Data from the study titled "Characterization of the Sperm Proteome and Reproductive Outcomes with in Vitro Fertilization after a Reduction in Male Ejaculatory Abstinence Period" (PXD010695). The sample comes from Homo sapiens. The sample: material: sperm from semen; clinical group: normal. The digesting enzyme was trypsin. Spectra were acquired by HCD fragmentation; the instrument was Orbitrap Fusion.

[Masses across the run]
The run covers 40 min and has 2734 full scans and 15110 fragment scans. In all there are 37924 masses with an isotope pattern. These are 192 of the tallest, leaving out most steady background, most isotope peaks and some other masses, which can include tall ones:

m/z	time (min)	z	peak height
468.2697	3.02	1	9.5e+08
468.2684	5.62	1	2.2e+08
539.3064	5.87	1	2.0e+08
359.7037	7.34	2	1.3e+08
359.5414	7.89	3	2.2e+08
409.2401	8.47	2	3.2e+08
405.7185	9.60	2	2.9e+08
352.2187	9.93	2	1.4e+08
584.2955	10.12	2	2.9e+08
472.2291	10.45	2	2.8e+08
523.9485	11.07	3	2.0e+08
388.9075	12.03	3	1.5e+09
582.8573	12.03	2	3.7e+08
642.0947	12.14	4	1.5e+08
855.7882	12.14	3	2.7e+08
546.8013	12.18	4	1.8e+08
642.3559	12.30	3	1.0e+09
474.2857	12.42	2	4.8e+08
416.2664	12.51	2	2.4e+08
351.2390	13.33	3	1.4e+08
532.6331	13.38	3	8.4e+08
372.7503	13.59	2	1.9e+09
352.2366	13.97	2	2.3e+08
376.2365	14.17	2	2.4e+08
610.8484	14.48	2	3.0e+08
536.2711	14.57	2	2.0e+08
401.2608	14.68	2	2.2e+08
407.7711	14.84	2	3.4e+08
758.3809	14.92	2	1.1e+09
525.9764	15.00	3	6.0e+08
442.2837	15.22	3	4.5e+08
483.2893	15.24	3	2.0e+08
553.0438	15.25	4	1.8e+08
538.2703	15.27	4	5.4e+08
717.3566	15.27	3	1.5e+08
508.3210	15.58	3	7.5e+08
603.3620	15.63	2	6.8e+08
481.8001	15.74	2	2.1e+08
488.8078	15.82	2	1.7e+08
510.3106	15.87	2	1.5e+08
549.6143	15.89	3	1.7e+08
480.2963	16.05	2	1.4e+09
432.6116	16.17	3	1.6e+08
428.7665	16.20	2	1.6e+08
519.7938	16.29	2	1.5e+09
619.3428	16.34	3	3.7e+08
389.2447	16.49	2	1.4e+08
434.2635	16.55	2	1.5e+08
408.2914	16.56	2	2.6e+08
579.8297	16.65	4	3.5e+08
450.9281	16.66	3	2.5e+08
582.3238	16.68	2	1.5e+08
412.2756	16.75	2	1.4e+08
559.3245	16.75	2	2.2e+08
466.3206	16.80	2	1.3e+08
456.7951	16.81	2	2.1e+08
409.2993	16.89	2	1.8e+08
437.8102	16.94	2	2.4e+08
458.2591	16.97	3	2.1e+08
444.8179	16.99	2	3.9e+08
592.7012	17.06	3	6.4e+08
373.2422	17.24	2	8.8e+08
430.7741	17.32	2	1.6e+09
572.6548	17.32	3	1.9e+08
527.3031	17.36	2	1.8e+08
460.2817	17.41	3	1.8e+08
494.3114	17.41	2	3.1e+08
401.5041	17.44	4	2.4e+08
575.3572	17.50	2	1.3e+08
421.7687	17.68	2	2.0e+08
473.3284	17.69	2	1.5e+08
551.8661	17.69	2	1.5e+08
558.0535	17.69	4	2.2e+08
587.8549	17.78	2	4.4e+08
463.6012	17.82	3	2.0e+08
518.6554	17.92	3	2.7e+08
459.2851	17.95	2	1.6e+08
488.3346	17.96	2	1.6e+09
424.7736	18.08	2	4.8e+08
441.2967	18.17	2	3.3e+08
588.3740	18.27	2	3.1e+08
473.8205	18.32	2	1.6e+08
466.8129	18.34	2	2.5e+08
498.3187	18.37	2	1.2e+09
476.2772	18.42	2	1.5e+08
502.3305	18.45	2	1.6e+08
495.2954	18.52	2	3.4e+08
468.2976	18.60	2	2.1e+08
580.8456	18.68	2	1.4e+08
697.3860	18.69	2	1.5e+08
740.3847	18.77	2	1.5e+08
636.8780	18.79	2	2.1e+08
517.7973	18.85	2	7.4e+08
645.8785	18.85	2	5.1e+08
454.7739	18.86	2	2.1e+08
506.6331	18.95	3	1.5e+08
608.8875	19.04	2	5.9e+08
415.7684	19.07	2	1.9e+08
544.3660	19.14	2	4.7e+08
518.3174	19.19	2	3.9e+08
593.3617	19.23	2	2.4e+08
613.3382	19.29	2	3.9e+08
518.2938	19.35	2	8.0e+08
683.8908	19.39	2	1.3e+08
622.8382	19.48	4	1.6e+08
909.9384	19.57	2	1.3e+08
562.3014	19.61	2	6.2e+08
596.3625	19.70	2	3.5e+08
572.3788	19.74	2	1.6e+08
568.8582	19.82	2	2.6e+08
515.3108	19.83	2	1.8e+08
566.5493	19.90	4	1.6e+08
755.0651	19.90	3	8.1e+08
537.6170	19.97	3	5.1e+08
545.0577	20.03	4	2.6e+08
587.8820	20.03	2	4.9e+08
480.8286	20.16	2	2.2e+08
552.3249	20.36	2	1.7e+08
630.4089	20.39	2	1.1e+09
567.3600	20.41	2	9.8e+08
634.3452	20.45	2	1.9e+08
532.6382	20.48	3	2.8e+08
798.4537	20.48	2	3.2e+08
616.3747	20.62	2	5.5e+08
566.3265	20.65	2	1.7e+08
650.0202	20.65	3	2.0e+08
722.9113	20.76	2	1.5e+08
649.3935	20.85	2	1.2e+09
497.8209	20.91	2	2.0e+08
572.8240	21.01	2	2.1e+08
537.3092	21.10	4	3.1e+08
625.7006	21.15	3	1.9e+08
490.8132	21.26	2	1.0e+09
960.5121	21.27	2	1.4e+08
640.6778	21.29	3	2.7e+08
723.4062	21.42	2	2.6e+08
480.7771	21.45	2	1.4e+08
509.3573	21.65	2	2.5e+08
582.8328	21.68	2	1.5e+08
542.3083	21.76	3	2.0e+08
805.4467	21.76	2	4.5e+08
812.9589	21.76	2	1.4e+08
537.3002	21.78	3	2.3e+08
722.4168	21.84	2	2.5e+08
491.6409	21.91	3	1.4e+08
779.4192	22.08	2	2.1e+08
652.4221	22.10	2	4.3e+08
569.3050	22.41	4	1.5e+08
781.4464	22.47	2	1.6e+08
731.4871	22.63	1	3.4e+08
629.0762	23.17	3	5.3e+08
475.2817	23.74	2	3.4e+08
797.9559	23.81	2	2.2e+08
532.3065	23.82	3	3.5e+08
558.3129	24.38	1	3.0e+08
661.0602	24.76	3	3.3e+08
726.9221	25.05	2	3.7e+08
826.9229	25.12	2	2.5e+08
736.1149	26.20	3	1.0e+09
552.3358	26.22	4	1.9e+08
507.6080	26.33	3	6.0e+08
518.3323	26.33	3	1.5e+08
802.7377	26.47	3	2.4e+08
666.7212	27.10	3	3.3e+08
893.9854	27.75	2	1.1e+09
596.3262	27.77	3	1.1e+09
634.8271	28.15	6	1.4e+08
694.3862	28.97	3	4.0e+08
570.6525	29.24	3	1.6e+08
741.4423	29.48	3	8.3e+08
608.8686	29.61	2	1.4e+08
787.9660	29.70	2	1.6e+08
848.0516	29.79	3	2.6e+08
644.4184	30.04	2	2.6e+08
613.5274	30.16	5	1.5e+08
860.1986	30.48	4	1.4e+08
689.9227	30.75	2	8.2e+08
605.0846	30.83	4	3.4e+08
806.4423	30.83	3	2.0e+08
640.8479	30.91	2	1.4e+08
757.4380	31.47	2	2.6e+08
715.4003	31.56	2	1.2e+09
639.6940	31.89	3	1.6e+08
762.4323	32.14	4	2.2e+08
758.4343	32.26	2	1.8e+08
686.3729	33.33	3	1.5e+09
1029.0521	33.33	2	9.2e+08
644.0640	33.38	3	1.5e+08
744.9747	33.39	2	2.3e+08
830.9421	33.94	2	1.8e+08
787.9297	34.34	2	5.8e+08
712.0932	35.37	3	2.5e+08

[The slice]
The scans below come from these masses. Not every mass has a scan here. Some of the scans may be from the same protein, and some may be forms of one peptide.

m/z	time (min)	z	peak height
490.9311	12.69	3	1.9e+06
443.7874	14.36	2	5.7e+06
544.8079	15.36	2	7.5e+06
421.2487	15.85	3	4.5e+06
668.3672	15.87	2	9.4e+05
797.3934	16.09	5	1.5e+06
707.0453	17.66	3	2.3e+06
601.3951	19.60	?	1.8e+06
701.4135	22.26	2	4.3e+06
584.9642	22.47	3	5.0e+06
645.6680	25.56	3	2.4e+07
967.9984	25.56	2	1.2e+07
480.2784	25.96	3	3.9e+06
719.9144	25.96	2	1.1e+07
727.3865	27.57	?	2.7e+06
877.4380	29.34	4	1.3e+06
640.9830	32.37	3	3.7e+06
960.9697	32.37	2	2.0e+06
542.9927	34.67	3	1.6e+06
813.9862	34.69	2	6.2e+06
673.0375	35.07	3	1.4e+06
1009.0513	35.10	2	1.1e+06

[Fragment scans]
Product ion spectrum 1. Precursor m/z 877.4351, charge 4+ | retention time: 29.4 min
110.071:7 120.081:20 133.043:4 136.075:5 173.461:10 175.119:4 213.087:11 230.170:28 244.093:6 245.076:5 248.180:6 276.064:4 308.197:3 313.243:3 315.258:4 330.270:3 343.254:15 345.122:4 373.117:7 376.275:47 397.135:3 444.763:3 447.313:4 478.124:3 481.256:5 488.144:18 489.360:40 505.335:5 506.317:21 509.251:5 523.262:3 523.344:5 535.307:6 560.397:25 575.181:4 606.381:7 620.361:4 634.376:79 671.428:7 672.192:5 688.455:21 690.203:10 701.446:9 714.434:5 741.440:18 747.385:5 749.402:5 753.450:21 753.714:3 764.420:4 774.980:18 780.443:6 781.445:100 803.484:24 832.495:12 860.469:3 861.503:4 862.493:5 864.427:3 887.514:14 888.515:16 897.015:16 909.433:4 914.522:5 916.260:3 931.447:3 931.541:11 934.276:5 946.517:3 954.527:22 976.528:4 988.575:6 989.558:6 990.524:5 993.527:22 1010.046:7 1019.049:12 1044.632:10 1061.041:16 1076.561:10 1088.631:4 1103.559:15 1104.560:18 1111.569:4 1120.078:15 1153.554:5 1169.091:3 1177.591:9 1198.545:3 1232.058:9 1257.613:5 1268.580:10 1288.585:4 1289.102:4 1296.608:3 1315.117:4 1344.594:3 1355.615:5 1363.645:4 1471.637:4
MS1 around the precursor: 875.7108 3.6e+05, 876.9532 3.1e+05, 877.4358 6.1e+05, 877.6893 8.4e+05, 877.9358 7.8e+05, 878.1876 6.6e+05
Possible sequences:
1. (tmt)-IYQFPDC(cam)DSDEDEDFK(tmt)LQDQALK(tmt) - 99%
Annotation:
- y_1, 376.275
- y_2, 489.360
- y_3, 560.397
- y_4, 688.455
- y_5, 803.484
- y_6, 931.541
- y_7, 1044.632
- y_8++, 701.446
- y_9++, 774.980
- y_10++, 832.495
- y_11++, 897.015
- y_12++, 954.527
- y_13++, 1019.049
- y_14++, 1076.561
- y_15++, 1120.078
- y_16++, 1177.591
- y_17++, 1257.613
- y_18++, 1315.117
- y_19++, 1363.645
- y_19+++, 909.433
- b_1, 343.254
- b_2, 506.317
- b_3, 634.376
- b_4, 781.445
- b_6, 993.527
- b_7, 1153.554
- b_8, 1268.580
- b_9, 1355.615
- b_16++, 1232.058
- y_4-NH3, 671.428
- y_6-NH3, 914.522
- y_13-H2O++, 1010.046
- y_15-NH3++, 1111.569
- b_4-NH3, 764.420
- a_1, 315.258
- a_3, 606.381
- a_4, 753.450
- int(PD), 213.087
- int(QD), 244.093
- int(DE), 245.076
- int(DC(cam)), 276.064
- int(PDC(cam)), 373.117
- int(DC(cam)DS), 478.124
- int(PDC(cam)D), 488.144
- int(FK(tmt)), 505.335
- int(PDC(cam)DS), 575.181
- int(DFK(tmt)), 620.361
- int(PDC(cam)DSD), 690.203
- int(K(tmt)LQD), 714.434
- int(EDFK(tmt)), 749.402
- immonium F, 120.081
- immonium C(cam), 133.043
- immonium Y, 136.075
- tag ion, 230.170

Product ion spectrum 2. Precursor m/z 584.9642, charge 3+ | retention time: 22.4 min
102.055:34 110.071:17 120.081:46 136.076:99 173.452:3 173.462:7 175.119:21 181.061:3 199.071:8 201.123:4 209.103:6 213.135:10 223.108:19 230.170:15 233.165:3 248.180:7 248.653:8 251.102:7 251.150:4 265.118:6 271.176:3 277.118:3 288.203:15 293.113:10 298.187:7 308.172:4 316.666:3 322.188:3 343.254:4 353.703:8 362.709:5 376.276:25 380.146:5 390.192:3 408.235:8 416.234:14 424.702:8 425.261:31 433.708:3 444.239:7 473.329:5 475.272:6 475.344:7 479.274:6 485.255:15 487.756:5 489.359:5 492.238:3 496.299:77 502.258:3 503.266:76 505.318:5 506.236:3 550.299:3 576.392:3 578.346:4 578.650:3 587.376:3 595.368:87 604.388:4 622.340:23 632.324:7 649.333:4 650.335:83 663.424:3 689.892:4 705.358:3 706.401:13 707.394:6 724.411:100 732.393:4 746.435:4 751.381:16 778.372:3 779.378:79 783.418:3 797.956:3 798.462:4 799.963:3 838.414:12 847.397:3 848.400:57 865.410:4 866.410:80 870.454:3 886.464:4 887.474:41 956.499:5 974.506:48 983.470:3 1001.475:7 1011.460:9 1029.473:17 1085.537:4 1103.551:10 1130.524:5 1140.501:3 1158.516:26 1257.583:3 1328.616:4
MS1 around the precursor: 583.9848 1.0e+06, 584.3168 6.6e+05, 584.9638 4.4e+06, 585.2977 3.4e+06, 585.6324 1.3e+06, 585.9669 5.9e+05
Possible sequences:
1. (tmt)-GESFESYEVAHLR - 99%
Annotation:
- y_1, 175.119
- y_2, 288.203
- y_3, 425.261
- y_3++, 213.135
- y_4, 496.299
- y_4++, 248.653
- y_5, 595.368
- y_5++, 298.187
- y_6, 724.411
- y_6++, 362.709
- y_7, 887.474
- y_7++, 444.239
- y_8, 974.506
- y_8++, 487.756
- y_9, 1103.551
- b_2, 416.234
- b_3, 503.266
- b_4, 650.335
- b_5, 779.378
- b_6, 866.410
- b_7, 1029.473
- b_8, 1158.516
- b_9, 1257.583
- b_10, 1328.616
- y_2-NH3, 271.176
- y_3-NH3, 408.235
- y_4-NH3, 479.274
- y_5-NH3, 578.346
- y_6-H2O, 706.401
- y_6-H2O++, 353.703
- y_7-NH3, 870.454
- y_8-H2O, 956.499
- y_9-H2O, 1085.537
- b_3-H2O, 485.255
- b_4-H2O, 632.324
- b_6-H2O, 848.400
- b_7-H2O, 1011.460
- b_8-H2O, 1140.501
- a_3, 475.272
- a_4, 622.340
- a_5, 751.381
- a_6, 838.414
- a_7, 1001.475
- a_8, 1130.524
- int(AH), 209.103
- int(SY-CO), 223.108
- int(SY), 251.102
- int(HL), 251.150
- int(YE-CO), 265.118
- int(FE), 277.118
- int(YE), 293.113
- int(VAH), 308.172
- int(AHL), 322.188
- int(ESY), 380.146
- immonium E, 102.055
- immonium H, 110.071
- immonium F, 120.081
- immonium Y, 136.076
- tag ion, 230.170

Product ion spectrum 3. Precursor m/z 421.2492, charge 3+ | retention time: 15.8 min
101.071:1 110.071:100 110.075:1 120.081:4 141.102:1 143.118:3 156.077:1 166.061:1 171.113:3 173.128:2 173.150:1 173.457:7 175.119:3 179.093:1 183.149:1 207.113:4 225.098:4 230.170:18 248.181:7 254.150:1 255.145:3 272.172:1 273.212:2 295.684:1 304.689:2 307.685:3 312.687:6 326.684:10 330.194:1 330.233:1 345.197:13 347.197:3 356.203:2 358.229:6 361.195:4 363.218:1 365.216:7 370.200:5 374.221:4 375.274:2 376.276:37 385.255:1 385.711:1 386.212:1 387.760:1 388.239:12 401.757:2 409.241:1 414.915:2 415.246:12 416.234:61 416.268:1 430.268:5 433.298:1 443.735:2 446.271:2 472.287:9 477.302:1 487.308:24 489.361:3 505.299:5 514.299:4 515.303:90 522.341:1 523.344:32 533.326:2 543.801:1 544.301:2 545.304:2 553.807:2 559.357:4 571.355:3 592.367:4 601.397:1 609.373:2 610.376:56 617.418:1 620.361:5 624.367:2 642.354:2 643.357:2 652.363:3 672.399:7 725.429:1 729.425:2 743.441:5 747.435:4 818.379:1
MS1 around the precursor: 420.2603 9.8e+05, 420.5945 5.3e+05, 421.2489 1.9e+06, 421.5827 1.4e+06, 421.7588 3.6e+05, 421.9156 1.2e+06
Possible sequences:
1. (tmt)-DAVHSFK(tmt) - 99%
Annotation:
- y_1, 376.276
- y_2, 523.344
- y_3, 610.376
- y_4, 747.435
- y_4++, 374.221
- b_1, 345.197
- b_2, 416.234
- b_3, 515.303
- b_4, 652.363
- b_4++, 326.684
- b_5++, 370.200
- b_6++, 443.735
- y_3-H2O, 592.367
- y_4-H2O, 729.425
- y_4-H2O++, 365.216
- b_5-H2O++, 361.195
- a_2, 388.239
- a_3, 487.308
- a_4, 624.367
- parent-H2O+++, 415.246
- int(AV-CO), 143.118
- int(AV), 171.113
- int(HS), 225.098
- immonium H, 110.071
- immonium F, 120.081
- tag ion, 230.170

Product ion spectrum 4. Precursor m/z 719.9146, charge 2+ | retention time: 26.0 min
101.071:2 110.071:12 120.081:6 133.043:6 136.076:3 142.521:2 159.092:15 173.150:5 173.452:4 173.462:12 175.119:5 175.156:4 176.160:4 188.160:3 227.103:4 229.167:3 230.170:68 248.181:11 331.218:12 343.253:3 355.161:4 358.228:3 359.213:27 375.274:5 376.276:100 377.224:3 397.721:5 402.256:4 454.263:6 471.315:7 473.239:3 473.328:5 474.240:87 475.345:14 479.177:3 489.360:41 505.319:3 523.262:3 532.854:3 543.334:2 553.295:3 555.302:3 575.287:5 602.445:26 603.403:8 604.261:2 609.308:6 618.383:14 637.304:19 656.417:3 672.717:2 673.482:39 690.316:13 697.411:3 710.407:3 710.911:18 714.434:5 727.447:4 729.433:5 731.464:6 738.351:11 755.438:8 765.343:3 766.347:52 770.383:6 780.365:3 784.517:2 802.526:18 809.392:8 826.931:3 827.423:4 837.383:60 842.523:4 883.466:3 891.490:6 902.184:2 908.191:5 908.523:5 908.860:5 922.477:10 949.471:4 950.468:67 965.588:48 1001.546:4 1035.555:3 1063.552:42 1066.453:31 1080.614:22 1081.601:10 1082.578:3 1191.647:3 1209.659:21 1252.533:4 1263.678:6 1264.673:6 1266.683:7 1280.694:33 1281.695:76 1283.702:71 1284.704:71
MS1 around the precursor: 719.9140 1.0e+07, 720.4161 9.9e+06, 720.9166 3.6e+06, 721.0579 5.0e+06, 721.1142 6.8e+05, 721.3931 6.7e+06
Possible sequences:
1. (tmt)-EDYEALIK(tmt) - 95%
Annotation:
- y_1, 376.276
- y_2, 489.360
- y_3, 602.445
- y_4, 673.482
- y_5, 802.526
- y_6, 965.588
- y_7, 1080.614
- b_1, 359.213
- b_2, 474.240
- b_3, 637.304
- b_4, 766.347
- b_5, 837.383
- b_6, 950.468
- b_7, 1063.552
- y_5-H2O, 784.517
- a_1, 331.218
- a_3, 609.308
- a_4, 738.351
- a_5, 809.392
- a_6, 922.477
- a_7, 1035.555
- parent-H2O++, 710.911
- int(DYEA), 479.177
- immonium Y, 136.076
- tag ion, 230.170

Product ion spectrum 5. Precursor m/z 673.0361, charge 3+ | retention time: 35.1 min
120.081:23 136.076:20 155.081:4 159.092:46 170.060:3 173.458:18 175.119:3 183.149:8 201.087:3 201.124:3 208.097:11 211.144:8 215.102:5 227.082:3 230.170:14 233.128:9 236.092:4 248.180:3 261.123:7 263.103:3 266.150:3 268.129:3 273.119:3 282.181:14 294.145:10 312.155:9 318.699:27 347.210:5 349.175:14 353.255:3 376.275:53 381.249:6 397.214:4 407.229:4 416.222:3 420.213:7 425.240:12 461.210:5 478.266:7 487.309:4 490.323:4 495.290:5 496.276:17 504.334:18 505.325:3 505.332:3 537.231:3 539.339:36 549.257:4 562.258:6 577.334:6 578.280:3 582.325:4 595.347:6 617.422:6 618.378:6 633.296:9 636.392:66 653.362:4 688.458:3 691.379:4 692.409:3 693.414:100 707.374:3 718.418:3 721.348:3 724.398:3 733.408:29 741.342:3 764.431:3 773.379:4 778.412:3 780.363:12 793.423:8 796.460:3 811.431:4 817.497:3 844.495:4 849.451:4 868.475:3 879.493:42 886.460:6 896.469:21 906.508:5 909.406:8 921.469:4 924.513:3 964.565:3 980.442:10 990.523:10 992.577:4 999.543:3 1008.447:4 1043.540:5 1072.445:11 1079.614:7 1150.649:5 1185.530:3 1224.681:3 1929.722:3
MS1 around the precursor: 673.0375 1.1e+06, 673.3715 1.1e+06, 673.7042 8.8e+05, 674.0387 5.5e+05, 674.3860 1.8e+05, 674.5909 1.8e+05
Possible sequences:
1. (ac)-ATPLAVNSAASLWGPYK(tmt) - 99%
Annotation:
- y_1, 376.275
- y_2, 539.339
- y_3, 636.392
- y_3++, 318.699
- y_4, 693.414
- y_4++, 347.210
- y_5, 879.493
- y_6, 992.577
- y_7, 1079.614
- y_8, 1150.649
- b_2, 215.102
- b_3, 312.155
- b_4, 425.240
- b_5, 496.276
- b_6, 595.347
- y_3-H2O, 618.378
- b_3-H2O, 294.145
- b_4-H2O, 407.229
- b_5-H2O, 478.266
- b_6-H2O, 577.334
- b_7-H2O, 691.379
- b_8-H2O, 778.412
- b_9-H2O, 849.451
- b_10-NH3, 921.469
- int(GP), 155.081
- int(PL-CO), 183.149
- int(SL), 201.124
- int(PL), 211.144
- int(PY-CO), 233.128
- int(PY), 261.123
- int(NSA), 273.119
- int(PLA), 282.181
- int(PLAV), 381.249
- int(PLAVN), 495.290
- int(PLAVNS), 582.325
- immonium Y, 136.076
- immonium W, 159.092
- tag ion, 230.170

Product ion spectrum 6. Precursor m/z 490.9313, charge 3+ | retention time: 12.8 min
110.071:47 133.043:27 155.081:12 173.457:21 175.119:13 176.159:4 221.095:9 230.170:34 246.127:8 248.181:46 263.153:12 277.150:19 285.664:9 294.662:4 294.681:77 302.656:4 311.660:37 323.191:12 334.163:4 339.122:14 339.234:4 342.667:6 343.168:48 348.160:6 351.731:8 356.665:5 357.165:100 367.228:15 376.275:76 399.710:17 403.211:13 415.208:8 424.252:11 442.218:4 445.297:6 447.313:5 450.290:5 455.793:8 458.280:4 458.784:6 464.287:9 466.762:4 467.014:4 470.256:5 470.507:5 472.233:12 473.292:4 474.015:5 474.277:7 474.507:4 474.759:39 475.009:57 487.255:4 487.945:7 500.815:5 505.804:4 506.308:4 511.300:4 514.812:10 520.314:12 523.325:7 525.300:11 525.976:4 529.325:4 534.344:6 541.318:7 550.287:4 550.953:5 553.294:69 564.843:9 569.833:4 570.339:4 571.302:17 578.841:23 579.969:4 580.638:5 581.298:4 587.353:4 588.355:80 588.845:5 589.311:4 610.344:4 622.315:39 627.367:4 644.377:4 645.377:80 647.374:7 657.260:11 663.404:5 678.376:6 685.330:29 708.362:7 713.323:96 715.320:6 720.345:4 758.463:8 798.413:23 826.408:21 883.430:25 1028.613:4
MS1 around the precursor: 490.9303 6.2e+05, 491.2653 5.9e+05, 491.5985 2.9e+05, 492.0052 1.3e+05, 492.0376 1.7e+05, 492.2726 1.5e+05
Possible sequences:
1. (tmt)-HGEC(cam)IGPN(deam)K(tmt) - 98%
Annotation:
- y_1, 376.275
- y_3, 588.355
- y_3++, 294.681
- y_4, 645.377
- y_4++, 323.191
- y_5, 758.463
- b_1, 367.228
- b_2, 424.252
- b_3, 553.294
- b_3++, 277.150
- b_4, 713.323
- b_4++, 357.165
- b_5, 826.408
- b_6, 883.430
- b_6++, 442.218
- y_2-H2O, 473.292
- y_2-NH3, 474.277
- y_4-H2O, 627.367
- b_4-H2O++, 348.160
- a_1, 339.234
- a_3, 525.300
- a_4, 685.330
- a_5, 798.413
- int(GP), 155.081
- immonium H, 110.071
- immonium C(cam), 133.043
- tag ion, 230.170

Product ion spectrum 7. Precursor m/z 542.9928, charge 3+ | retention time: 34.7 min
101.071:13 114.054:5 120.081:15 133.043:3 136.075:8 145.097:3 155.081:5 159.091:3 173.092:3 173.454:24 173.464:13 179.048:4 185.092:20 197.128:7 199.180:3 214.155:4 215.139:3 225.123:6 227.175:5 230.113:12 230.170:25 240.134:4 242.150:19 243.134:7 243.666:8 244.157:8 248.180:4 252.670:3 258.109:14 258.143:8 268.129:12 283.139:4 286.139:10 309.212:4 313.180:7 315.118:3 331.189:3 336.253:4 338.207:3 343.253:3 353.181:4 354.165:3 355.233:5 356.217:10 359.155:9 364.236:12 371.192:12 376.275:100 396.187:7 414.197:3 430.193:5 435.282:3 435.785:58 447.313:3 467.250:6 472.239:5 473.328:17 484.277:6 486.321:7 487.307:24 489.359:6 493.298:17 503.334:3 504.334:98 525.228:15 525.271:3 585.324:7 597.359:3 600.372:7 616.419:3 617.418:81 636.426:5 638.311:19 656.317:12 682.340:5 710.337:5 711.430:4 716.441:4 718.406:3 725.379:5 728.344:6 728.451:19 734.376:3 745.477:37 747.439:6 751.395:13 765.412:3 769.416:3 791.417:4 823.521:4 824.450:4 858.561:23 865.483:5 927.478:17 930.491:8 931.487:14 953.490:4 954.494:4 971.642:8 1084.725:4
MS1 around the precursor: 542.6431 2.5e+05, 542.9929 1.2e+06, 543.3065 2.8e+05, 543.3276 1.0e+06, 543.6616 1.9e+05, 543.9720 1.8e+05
Possible sequences:
1. (ac)-AATQELLLQLQK(tmt) - 99%
Annotation:
- y_1, 376.275
- y_2, 504.334
- y_2++, 252.670
- y_3, 617.418
- y_3++, 309.212
- y_4, 745.477
- y_5, 858.561
- y_6, 971.642
- y_6++, 486.321
- y_7, 1084.725
- b_1, 114.054
- b_2, 185.092
- b_3, 286.139
- b_4, 414.197
- b_6, 656.317
- b_7, 769.416
- y_2-NH3, 487.307
- y_2-NH3++, 244.157
- y_4-NH3, 728.451
- b_3-H2O, 268.129
- b_4-H2O, 396.187
- b_5-H2O, 525.228
- b_6-H2O, 638.311
- b_7-H2O, 751.395
- a_3, 258.143
- int(AT-CO), 145.097
- int(AT-H2O), 155.081
- int(AT), 173.092
- int(LL-CO), 199.180
- int(LQ-CO), 214.155
- int(EL-CO), 215.139
- int(EL-H2O), 225.123
- int(LL), 227.175
- int(TQ), 230.113
- int(LQ), 242.150
- int(EL), 243.134
- int(QE), 258.109
- int(ELL-H2O), 338.207
- int(QEL-H2O), 353.181
- int(LLQ), 355.233
- int(ELL), 356.217
- int(TQE), 359.155
- int(QEL), 371.192
- int(ATQE), 430.193
- int(TQEL), 472.239
- int(QELL), 484.277
- immonium Q, 101.071
- tag ion, 230.170

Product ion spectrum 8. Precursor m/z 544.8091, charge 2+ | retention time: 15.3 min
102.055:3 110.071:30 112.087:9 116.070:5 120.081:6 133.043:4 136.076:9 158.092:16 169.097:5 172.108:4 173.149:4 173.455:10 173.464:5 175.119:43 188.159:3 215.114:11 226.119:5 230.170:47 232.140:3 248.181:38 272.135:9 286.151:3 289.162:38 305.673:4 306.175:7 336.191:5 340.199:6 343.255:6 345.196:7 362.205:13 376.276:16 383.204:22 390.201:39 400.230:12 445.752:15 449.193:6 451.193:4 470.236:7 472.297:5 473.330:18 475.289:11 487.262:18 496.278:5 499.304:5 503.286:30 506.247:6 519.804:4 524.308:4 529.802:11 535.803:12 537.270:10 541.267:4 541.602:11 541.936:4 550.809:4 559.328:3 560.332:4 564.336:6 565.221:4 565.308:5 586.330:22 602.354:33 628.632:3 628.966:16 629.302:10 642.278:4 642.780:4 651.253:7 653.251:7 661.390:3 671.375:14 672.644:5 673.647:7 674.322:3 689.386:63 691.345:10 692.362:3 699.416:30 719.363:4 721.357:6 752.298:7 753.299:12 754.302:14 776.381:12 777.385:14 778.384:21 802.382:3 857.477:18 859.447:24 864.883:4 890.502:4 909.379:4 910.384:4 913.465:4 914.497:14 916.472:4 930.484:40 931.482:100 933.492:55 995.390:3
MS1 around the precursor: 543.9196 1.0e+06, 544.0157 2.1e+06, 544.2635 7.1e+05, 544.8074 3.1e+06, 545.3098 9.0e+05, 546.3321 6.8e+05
Possible sequences:
1. (tmt)-C(cam)IVSPAGR - 99%
Annotation:
- y_1, 175.119
- y_2, 232.140
- y_4, 400.230
- y_5, 487.262
- y_6, 586.330
- y_7, 699.416
- b_1, 390.201
- b_2, 503.286
- b_3, 602.354
- b_4, 689.386
- b_6, 857.477
- b_7, 914.497
- y_1-NH3, 158.092
- y_2-NH3, 215.114
- y_3-NH3, 286.151
- y_4-NH3, 383.204
- y_5-NH3, 470.236
- b_4-H2O, 671.375
- a_1, 362.205
- a_2, 475.289
- a_4, 661.390
- parent-H2O++, 535.803
- int(PAG), 226.119
- immonium R-NH3, 112.087
- immonium C(cam), 133.043
- tag ion, 230.170

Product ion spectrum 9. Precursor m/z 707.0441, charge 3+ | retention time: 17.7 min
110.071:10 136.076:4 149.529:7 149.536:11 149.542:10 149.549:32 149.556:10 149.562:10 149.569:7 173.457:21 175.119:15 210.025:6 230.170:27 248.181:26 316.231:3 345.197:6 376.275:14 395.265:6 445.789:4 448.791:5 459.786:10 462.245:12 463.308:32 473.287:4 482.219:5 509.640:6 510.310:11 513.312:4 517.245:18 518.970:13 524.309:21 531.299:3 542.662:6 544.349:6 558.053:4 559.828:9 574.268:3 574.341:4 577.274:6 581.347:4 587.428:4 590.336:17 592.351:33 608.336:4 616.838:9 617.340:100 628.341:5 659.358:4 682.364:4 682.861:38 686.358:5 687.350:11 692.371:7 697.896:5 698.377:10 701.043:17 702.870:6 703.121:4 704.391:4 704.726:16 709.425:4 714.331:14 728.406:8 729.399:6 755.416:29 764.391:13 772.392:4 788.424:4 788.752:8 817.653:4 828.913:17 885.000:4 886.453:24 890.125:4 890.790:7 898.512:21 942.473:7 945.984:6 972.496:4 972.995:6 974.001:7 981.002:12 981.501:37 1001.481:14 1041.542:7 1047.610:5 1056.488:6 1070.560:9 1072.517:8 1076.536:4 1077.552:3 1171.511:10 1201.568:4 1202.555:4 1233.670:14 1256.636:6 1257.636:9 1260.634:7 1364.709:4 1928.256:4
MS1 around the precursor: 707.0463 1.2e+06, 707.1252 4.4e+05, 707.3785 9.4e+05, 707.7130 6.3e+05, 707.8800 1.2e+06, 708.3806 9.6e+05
Possible sequences:
1. (tmt)-K(tmt)TTEEADMYESK(tmt) - 99%
Annotation:
- y_1, 376.275
- y_2, 463.308
- y_3, 592.351
- y_4, 755.416
- y_5, 886.453
- y_6, 1001.481
- y_7, 1072.517
- y_8, 1201.568
- b_1, 587.428
- b_3++, 395.265
- b_4++, 459.786
- b_5, 1047.610
- b_5++, 524.309
- b_6++, 559.828
- b_7, 1233.670
- b_7++, 617.340
- b_8, 1364.709
- b_8++, 682.861
- b_9++, 764.391
- b_10++, 828.913
- y_3-H2O, 574.341
- b_7-H2O++, 608.336
- parent-H2O+++, 701.043
- immonium Y, 136.076
- tag ion, 230.170

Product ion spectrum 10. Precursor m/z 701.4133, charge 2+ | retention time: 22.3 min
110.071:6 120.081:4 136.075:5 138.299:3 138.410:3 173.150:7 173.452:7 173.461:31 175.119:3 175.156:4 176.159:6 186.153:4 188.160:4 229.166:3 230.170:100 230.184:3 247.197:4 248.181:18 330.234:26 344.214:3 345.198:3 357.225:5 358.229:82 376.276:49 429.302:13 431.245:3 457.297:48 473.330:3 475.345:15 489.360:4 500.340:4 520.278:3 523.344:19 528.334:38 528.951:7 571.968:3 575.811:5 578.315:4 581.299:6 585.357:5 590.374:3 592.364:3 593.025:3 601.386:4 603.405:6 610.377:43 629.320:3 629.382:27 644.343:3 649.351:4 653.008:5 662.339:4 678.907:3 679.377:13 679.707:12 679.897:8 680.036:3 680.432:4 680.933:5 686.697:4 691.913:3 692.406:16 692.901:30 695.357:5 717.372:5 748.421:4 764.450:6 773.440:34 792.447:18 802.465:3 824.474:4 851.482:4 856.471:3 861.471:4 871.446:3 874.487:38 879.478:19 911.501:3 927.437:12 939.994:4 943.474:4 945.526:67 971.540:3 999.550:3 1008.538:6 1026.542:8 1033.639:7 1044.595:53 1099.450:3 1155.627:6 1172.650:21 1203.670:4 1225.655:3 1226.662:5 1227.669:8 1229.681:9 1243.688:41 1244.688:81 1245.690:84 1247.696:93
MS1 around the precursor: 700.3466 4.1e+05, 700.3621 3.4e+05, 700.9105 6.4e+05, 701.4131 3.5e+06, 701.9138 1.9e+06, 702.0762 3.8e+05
Possible sequences:
1. (tmt)-QVATYSFK(tmt) - 99%
Annotation:
- y_1, 376.276
- y_2, 523.344
- y_3, 610.377
- y_4, 773.440
- y_5, 874.487
- y_6, 945.526
- y_7, 1044.595
- b_1, 358.229
- b_2, 457.297
- b_3, 528.334
- b_4, 629.382
- b_5, 792.447
- b_6, 879.478
- b_7, 1026.542
- y_3-H2O, 592.364
- y_5-H2O, 856.471
- b_6-H2O, 861.471
- b_7-H2O, 1008.538
- a_1, 330.234
- a_2, 429.302
- a_3, 500.340
- a_4, 601.386
- a_5, 764.450
- a_6, 851.482
- parent-H2O++, 692.406
- parent-NH3++, 692.901
- immonium F, 120.081
- immonium Y, 136.075
- tag ion, 230.170
Apparently also in the isolation window: (tmt)-NSFAYDVK(tmt), charge 2, m/z 701.39; its peaks: b_2 431.245, y_2 475.345, b_3 578.315, y_3 590.374, b_4 649.351, y_5 824.474, b_6 927.437, y_6 971.540

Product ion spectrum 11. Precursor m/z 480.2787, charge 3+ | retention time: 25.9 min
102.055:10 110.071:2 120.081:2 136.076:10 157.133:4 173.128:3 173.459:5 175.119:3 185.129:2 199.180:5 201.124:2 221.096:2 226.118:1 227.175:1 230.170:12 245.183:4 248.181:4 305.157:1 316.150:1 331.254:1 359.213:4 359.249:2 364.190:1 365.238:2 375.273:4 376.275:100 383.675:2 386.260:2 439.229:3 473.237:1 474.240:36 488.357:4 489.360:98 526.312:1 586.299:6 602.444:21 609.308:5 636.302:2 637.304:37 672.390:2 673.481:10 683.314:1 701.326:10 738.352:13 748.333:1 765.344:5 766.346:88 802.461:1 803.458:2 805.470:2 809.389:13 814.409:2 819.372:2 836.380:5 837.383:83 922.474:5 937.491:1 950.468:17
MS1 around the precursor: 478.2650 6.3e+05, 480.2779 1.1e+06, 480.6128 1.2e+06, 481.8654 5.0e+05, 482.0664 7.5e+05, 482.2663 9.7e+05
Same neutral mass as scan 4, in a different charge state and at about the same time. Recurring here: that scan's b_3, b_4, b_5, b_6, y_1, y_2, y_3 and y_4.
Possible sequences:
1. (tmt)-EDYEALIK(tmt) - 95%
Annotation:
- y_1, 376.275
- y_2, 489.360
- y_2++, 245.183
- y_3, 602.444
- y_4, 673.481
- b_1, 359.213
- b_2, 474.240
- b_3, 637.304
- b_4, 766.346
- b_5, 837.383
- b_6, 950.468
- y_1-NH3, 359.249
- b_4-H2O, 748.333
- b_5-H2O, 819.372
- a_3, 609.308
- a_4, 738.352
- a_5, 809.389
- a_6, 922.474
- int(AL-CO), 157.133
- int(AL), 185.129
- int(LI-CO), 199.180
- int(LI), 227.175
- immonium E, 102.055
- immonium Y, 136.076
- tag ion, 230.170

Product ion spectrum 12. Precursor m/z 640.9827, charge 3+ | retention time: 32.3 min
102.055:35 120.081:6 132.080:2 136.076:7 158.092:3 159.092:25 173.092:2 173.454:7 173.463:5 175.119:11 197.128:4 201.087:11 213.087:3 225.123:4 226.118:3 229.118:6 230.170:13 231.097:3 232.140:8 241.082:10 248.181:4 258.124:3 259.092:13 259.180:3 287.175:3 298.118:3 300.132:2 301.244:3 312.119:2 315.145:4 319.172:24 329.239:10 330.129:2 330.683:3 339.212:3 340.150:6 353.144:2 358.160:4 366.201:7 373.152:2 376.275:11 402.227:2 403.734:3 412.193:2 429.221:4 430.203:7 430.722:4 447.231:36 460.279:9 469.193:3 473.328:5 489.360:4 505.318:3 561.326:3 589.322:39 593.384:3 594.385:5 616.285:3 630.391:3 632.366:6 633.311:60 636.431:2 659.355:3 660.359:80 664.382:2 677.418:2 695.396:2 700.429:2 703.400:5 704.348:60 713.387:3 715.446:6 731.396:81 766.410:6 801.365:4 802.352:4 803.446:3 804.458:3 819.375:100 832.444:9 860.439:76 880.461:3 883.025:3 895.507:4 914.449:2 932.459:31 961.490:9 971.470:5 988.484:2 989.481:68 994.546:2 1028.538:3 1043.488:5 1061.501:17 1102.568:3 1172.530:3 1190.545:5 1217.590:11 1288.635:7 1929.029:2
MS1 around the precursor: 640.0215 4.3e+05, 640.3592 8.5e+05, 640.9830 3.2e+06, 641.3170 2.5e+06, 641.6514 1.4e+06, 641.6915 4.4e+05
Possible sequences:
1. (tmt)-VMEAAEELDAWQSGR - 99%
Annotation:
- y_1, 175.119
- y_2, 232.140
- y_3, 319.172
- y_4, 447.231
- y_5, 633.311
- y_6, 704.348
- y_7, 819.375
- y_8, 932.459
- y_9, 1061.501
- y_10, 1190.545
- b_1, 329.239
- b_2, 460.279
- b_3, 589.322
- b_4, 660.359
- b_5, 731.396
- b_6, 860.439
- b_7, 989.481
- b_8, 1102.568
- b_9, 1217.590
- b_10, 1288.635
- y_1-NH3, 158.092
- y_4-H2O, 429.221
- y_4-NH3, 430.203
- y_5-NH3, 616.285
- y_7-H2O, 801.365
- y_7-NH3, 802.352
- y_8-H2O, 914.449
- y_9-H2O, 1043.488
- y_10-H2O, 1172.530
- b_5-H2O, 713.387
- b_7-H2O, 971.470
- a_1, 301.244
- a_3, 561.326
- a_4, 632.366
- a_5, 703.400
- a_6, 832.444
- a_7, 961.490
- int(EA-CO), 173.092
- int(EA), 201.087
- int(LD), 229.118
- int(EE-CO), 231.097
- int(EE-H2O), 241.082
- int(AW), 258.124
- int(EE), 259.092
- int(AEE-H2O), 312.119
- int(WQ), 315.145
- int(AEE), 330.129
- int(ELD-H2O), 340.150
- int(ELD), 358.160
- int(DAW), 373.152
- immonium E, 102.055
- immonium W, 159.092
- tag ion, 230.170

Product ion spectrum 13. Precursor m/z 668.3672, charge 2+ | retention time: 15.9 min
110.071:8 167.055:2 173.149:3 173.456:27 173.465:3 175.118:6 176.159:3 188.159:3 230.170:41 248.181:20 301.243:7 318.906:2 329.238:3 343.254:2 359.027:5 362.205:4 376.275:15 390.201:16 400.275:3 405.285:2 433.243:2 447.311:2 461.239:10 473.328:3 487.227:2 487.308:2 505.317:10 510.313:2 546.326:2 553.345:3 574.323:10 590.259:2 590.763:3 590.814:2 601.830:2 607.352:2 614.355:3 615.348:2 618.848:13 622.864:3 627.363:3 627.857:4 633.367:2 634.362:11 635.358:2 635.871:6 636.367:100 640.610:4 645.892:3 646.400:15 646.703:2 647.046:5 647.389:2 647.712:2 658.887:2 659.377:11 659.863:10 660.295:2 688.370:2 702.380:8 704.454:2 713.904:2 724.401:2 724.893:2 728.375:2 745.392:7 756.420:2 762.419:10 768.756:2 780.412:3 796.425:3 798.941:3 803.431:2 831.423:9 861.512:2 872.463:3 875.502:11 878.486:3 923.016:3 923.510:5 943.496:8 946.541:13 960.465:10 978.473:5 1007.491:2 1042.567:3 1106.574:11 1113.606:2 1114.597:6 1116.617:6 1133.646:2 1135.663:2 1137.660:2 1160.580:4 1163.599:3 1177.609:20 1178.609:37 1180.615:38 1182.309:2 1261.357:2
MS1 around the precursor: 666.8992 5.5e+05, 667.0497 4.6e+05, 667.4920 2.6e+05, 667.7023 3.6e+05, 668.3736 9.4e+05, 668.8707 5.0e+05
Possible sequences:
1. (tmt)-C(cam)ALQEEK(tmt) - 90%
Annotation:
- y_1, 376.275
- y_2, 505.317
- y_3, 634.362
- y_4, 762.419
- y_5, 875.502
- y_6, 946.541
- b_1, 390.201
- b_2, 461.239
- b_3, 574.323
- b_4, 702.380
- b_5, 831.423
- b_6, 960.465
- y_2-H2O, 487.308
- y_4-NH3, 745.392
- a_1, 362.205
- a_2, 433.243
- a_3, 546.326
- a_5, 803.431
- parent-NH3++, 659.863
- tag ion, 230.170

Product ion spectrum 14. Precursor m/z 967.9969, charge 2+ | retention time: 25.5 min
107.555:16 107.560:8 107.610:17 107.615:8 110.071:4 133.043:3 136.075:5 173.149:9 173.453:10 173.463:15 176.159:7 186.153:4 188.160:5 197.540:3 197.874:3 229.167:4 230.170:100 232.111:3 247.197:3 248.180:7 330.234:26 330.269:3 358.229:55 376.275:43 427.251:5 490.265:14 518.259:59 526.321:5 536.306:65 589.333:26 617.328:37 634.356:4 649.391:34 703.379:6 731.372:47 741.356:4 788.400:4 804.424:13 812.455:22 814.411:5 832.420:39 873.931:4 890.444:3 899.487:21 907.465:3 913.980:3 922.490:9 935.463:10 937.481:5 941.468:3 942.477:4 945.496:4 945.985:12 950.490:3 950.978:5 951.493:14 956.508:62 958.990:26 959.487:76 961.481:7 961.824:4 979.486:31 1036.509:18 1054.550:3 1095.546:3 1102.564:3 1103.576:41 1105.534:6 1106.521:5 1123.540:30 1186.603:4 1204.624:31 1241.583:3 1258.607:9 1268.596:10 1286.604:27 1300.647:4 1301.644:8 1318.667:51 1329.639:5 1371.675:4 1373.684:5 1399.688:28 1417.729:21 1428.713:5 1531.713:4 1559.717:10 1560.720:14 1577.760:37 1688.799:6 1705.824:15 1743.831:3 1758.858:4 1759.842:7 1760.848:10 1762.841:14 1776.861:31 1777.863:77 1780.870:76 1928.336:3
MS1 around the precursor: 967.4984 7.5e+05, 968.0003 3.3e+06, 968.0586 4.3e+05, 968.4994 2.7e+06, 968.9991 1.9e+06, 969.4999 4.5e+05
Possible sequences:
1. (tmt)-QC(cam)VNTFGSYIC(cam)K(tmt) - 99%
Annotation:
- y_1, 376.275
- y_2, 536.306
- y_3, 649.391
- y_4, 812.455
- y_5, 899.487
- y_6, 956.508
- y_7, 1103.576
- y_8, 1204.624
- y_9, 1318.667
- y_10, 1417.729
- y_11, 1577.760
- b_1, 358.229
- b_2, 518.259
- b_3, 617.328
- b_4, 731.372
- b_5, 832.420
- b_6, 979.486
- b_7, 1036.509
- b_8, 1123.540
- b_9, 1286.604
- b_10, 1399.688
- b_11, 1559.717
- y_8-H2O, 1186.603
- y_9-H2O, 1300.647
- y_9-NH3, 1301.644
- b_5-H2O, 814.411
- b_6-H2O, 961.481
- b_8-H2O, 1105.534
- b_8-NH3, 1106.521
- b_9-H2O, 1268.596
- a_1, 330.234
- a_2, 490.265
- a_3, 589.333
- a_4, 703.379
- a_5, 804.424
- a_6, 951.493
- a_8, 1095.546
- a_9, 1258.607
- parent-H2O++, 958.990
- parent-NH3++, 959.487
- immonium C(cam), 133.043
- immonium Y, 136.075
- tag ion, 230.170
- b_11 isotope, 1560.720

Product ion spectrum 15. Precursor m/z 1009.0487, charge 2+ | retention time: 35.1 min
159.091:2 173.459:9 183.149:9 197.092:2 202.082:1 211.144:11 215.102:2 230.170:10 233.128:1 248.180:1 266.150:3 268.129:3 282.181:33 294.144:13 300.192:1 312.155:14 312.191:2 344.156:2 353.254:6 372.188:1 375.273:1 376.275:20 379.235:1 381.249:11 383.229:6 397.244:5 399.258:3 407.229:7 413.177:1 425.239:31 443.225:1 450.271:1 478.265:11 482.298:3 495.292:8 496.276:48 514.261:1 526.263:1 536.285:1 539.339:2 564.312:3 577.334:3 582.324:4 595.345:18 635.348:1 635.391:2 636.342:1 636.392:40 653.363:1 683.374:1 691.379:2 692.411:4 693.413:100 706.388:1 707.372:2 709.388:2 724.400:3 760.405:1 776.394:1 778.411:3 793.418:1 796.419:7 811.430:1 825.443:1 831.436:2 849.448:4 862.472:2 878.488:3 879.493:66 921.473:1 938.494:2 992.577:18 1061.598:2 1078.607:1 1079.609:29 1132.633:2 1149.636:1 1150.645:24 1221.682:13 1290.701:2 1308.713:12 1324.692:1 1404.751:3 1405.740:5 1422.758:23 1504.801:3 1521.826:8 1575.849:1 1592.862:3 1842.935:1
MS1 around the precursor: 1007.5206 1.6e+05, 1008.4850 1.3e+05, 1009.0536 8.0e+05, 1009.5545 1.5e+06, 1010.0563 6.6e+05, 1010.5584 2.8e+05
Same neutral mass as scan 5, at another charge and at about the same time. The peaks in common include that scan's y_1, y_2, y_3, y_4, y_5, y_6, y_7 and y_8.
Possible sequences:
1. (ac)-ATPLAVNSAASLWGPYK(tmt) - 99%
Annotation:
- y_1, 376.275
- y_2, 539.339
- y_3, 636.392
- y_4, 693.413
- y_5, 879.493
- y_6, 992.577
- y_7, 1079.609
- y_8, 1150.645
- y_9, 1221.682
- y_10, 1308.713
- y_11, 1422.758
- y_12, 1521.826
- y_13, 1592.862
- b_2, 215.102
- b_3, 312.155
- b_4, 425.239
- b_5, 496.276
- b_6, 595.345
- b_7, 709.388
- b_8, 796.419
- b_10, 938.494
- b_13, 1324.692
- y_5-NH3, 862.472
- y_7-H2O, 1061.598
- y_8-H2O, 1132.633
- y_10-H2O, 1290.701
- y_11-H2O, 1404.751
- y_11-NH3, 1405.740
- y_12-NH3, 1504.801
- y_13-NH3, 1575.849
- b_2-H2O, 197.092
- b_3-H2O, 294.144
- b_4-H2O, 407.229
- b_5-H2O, 478.265
- b_6-H2O, 577.334
- b_7-H2O, 691.379
- b_8-H2O, 778.411
- b_9-H2O, 849.448
- b_10-NH3, 921.473
- a_4, 397.244
- int(PL-CO), 183.149
- int(NS), 202.082
- int(PL), 211.144
- int(PLA), 282.181
- int(TPL), 312.191
- int(NSAA), 344.156
- int(AVNS), 372.188
- int(PLAV), 381.249
- int(TPLA), 383.229
- int(PLAVN), 495.292
- int(PLAVNS), 582.324
- immonium W, 159.091
- tag ion, 230.170

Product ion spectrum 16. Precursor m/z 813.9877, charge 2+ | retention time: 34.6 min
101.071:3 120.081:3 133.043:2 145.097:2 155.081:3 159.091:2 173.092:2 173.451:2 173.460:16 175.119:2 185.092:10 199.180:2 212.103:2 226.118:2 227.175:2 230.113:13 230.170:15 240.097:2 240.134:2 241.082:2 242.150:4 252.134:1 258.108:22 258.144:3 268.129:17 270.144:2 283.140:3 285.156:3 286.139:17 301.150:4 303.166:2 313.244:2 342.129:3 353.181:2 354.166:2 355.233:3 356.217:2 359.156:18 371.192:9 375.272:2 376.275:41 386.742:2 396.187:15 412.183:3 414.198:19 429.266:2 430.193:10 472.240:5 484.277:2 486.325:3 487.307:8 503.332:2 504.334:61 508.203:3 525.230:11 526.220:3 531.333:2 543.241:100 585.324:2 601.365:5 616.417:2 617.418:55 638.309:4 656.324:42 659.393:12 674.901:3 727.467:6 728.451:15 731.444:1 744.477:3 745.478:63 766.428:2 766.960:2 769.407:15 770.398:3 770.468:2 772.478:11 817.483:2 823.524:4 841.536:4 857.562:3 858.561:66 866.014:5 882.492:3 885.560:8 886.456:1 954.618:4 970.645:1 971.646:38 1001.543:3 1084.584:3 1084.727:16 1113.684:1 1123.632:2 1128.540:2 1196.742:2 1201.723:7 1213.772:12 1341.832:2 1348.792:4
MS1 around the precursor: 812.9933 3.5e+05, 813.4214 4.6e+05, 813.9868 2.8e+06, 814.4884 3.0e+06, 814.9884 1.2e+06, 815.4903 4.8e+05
The same neutral mass as scan 7, in a different charge state and at about the same time. Recurring here: that scan's y_1, y_2, y_3, y_4, y_5, y_6, y_6++ and y_7.
Possible sequences:
1. (ac)-AATQELLLQLQK(tmt) - 99%
Annotation:
- y_1, 376.275
- y_2, 504.334
- y_3, 617.418
- y_4, 745.478
- y_5, 858.561
- y_6, 971.646
- y_6++, 486.325
- y_7, 1084.727
- y_8, 1213.772
- y_9, 1341.832
- b_2, 185.092
- b_3, 286.139
- b_4, 414.198
- b_5, 543.241
- b_6, 656.324
- b_7, 769.407
- b_8, 882.492
- b_10, 1123.632
- y_2-NH3, 487.307
- y_4-H2O, 727.467
- y_4-NH3, 728.451
- y_5-NH3, 841.536
- y_6-NH3, 954.618
- y_8-NH3, 1196.742
- b_3-H2O, 268.129
- b_4-H2O, 396.187
- b_5-H2O, 525.230
- b_6-H2O, 638.309
- a_3, 258.144
- int(AT-CO), 145.097
- int(AT-H2O), 155.081
- int(AT), 173.092
- int(LL-CO), 199.180
- int(TQ-H2O), 212.103
- int(LL), 227.175
- int(TQ), 230.113
- int(QE-H2O), 240.097
- int(LQ), 242.150
- int(QE), 258.108
- int(ATQ-H2O), 283.140
- int(ATQ), 301.150
- int(QEL-H2O), 353.181
- int(LLQ), 355.233
- int(ELL), 356.217
- int(TQE), 359.156
- int(QEL), 371.192
- int(ATQE), 430.193
- int(TQEL), 472.240
- int(QELL), 484.277
- immonium Q, 101.071
- tag ion, 230.170

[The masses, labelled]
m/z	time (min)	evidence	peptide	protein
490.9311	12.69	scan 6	(tmt)-HGEC(cam)IGPN(deam)K(tmt)	NPNT
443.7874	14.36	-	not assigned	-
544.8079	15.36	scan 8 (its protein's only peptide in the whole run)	(tmt)-C(cam)IVSPAGR	LYPLAL1 (rests on one peptide)
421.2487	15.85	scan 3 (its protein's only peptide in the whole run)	(tmt)-DAVHSFK(tmt)	DDHD1 (rests on one peptide)
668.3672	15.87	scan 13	(tmt)-C(cam)ALQEEK(tmt)	TMEM191C (or a close relative)
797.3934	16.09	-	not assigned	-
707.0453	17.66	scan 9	(tmt)-K(tmt)TTEEADMYESK(tmt)	CCDC63
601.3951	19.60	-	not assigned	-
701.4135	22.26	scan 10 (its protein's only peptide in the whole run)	(tmt)-QVATYSFK(tmt)	STPG4 (rests on one peptide)
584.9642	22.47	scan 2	(tmt)-GESFESYEVAHLR	CCDC63
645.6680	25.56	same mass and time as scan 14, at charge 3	(tmt)-QC(cam)VNTFGSYIC(cam)K(tmt)	NPNT
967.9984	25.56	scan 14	(tmt)-QC(cam)VNTFGSYIC(cam)K(tmt)	NPNT
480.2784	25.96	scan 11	(tmt)-EDYEALIK(tmt)	CCDC63 (or a close relative)
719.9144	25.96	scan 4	(tmt)-EDYEALIK(tmt)	CCDC63 (or a close relative)
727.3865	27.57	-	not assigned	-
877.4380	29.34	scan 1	(tmt)-IYQFPDC(cam)DSDEDEDFK(tmt)LQDQALK(tmt)	SEPTIN4
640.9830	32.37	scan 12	(tmt)-VMEAAEELDAWQSGR	TMEM191C
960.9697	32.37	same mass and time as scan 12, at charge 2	(tmt)-VMEAAEELDAWQSGR	TMEM191C
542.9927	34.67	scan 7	(ac)-AATQELLLQLQK(tmt)	TMEM191C (or a close relative)
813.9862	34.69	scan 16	(ac)-AATQELLLQLQK(tmt)	TMEM191C (or a close relative)
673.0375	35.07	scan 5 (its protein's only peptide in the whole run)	(ac)-ATPLAVNSAASLWGPYK(tmt)	NUP205 (rests on one peptide)
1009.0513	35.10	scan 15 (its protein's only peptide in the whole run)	(ac)-ATPLAVNSAASLWGPYK(tmt)	NUP205 (rests on one peptide)

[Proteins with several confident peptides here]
- Scans 2, 4, 9 and 11: 3 peptides of Coiled-coil domain-containing protein 63 (CCDC63, Q8NA47). These scans cover residues 104-111, 297-309 and 388-399 of its 563 residues. 1 of the peptides could also come from a close relative.
- Scans 6 and 14: 2 peptides of Nephronectin (NPNT, Q6UXI9). These scans cover residues 66-74 and 185-196 of its 565 residues.
- Scans 7, 12, 13 and 16: 3 peptides of Transmembrane protein 191C (TMEM191C, A6NGB0). These scans cover residues 2-13, 146-152 and 181-195 of its 302 residues. 2 of the peptides could also come from a close relative.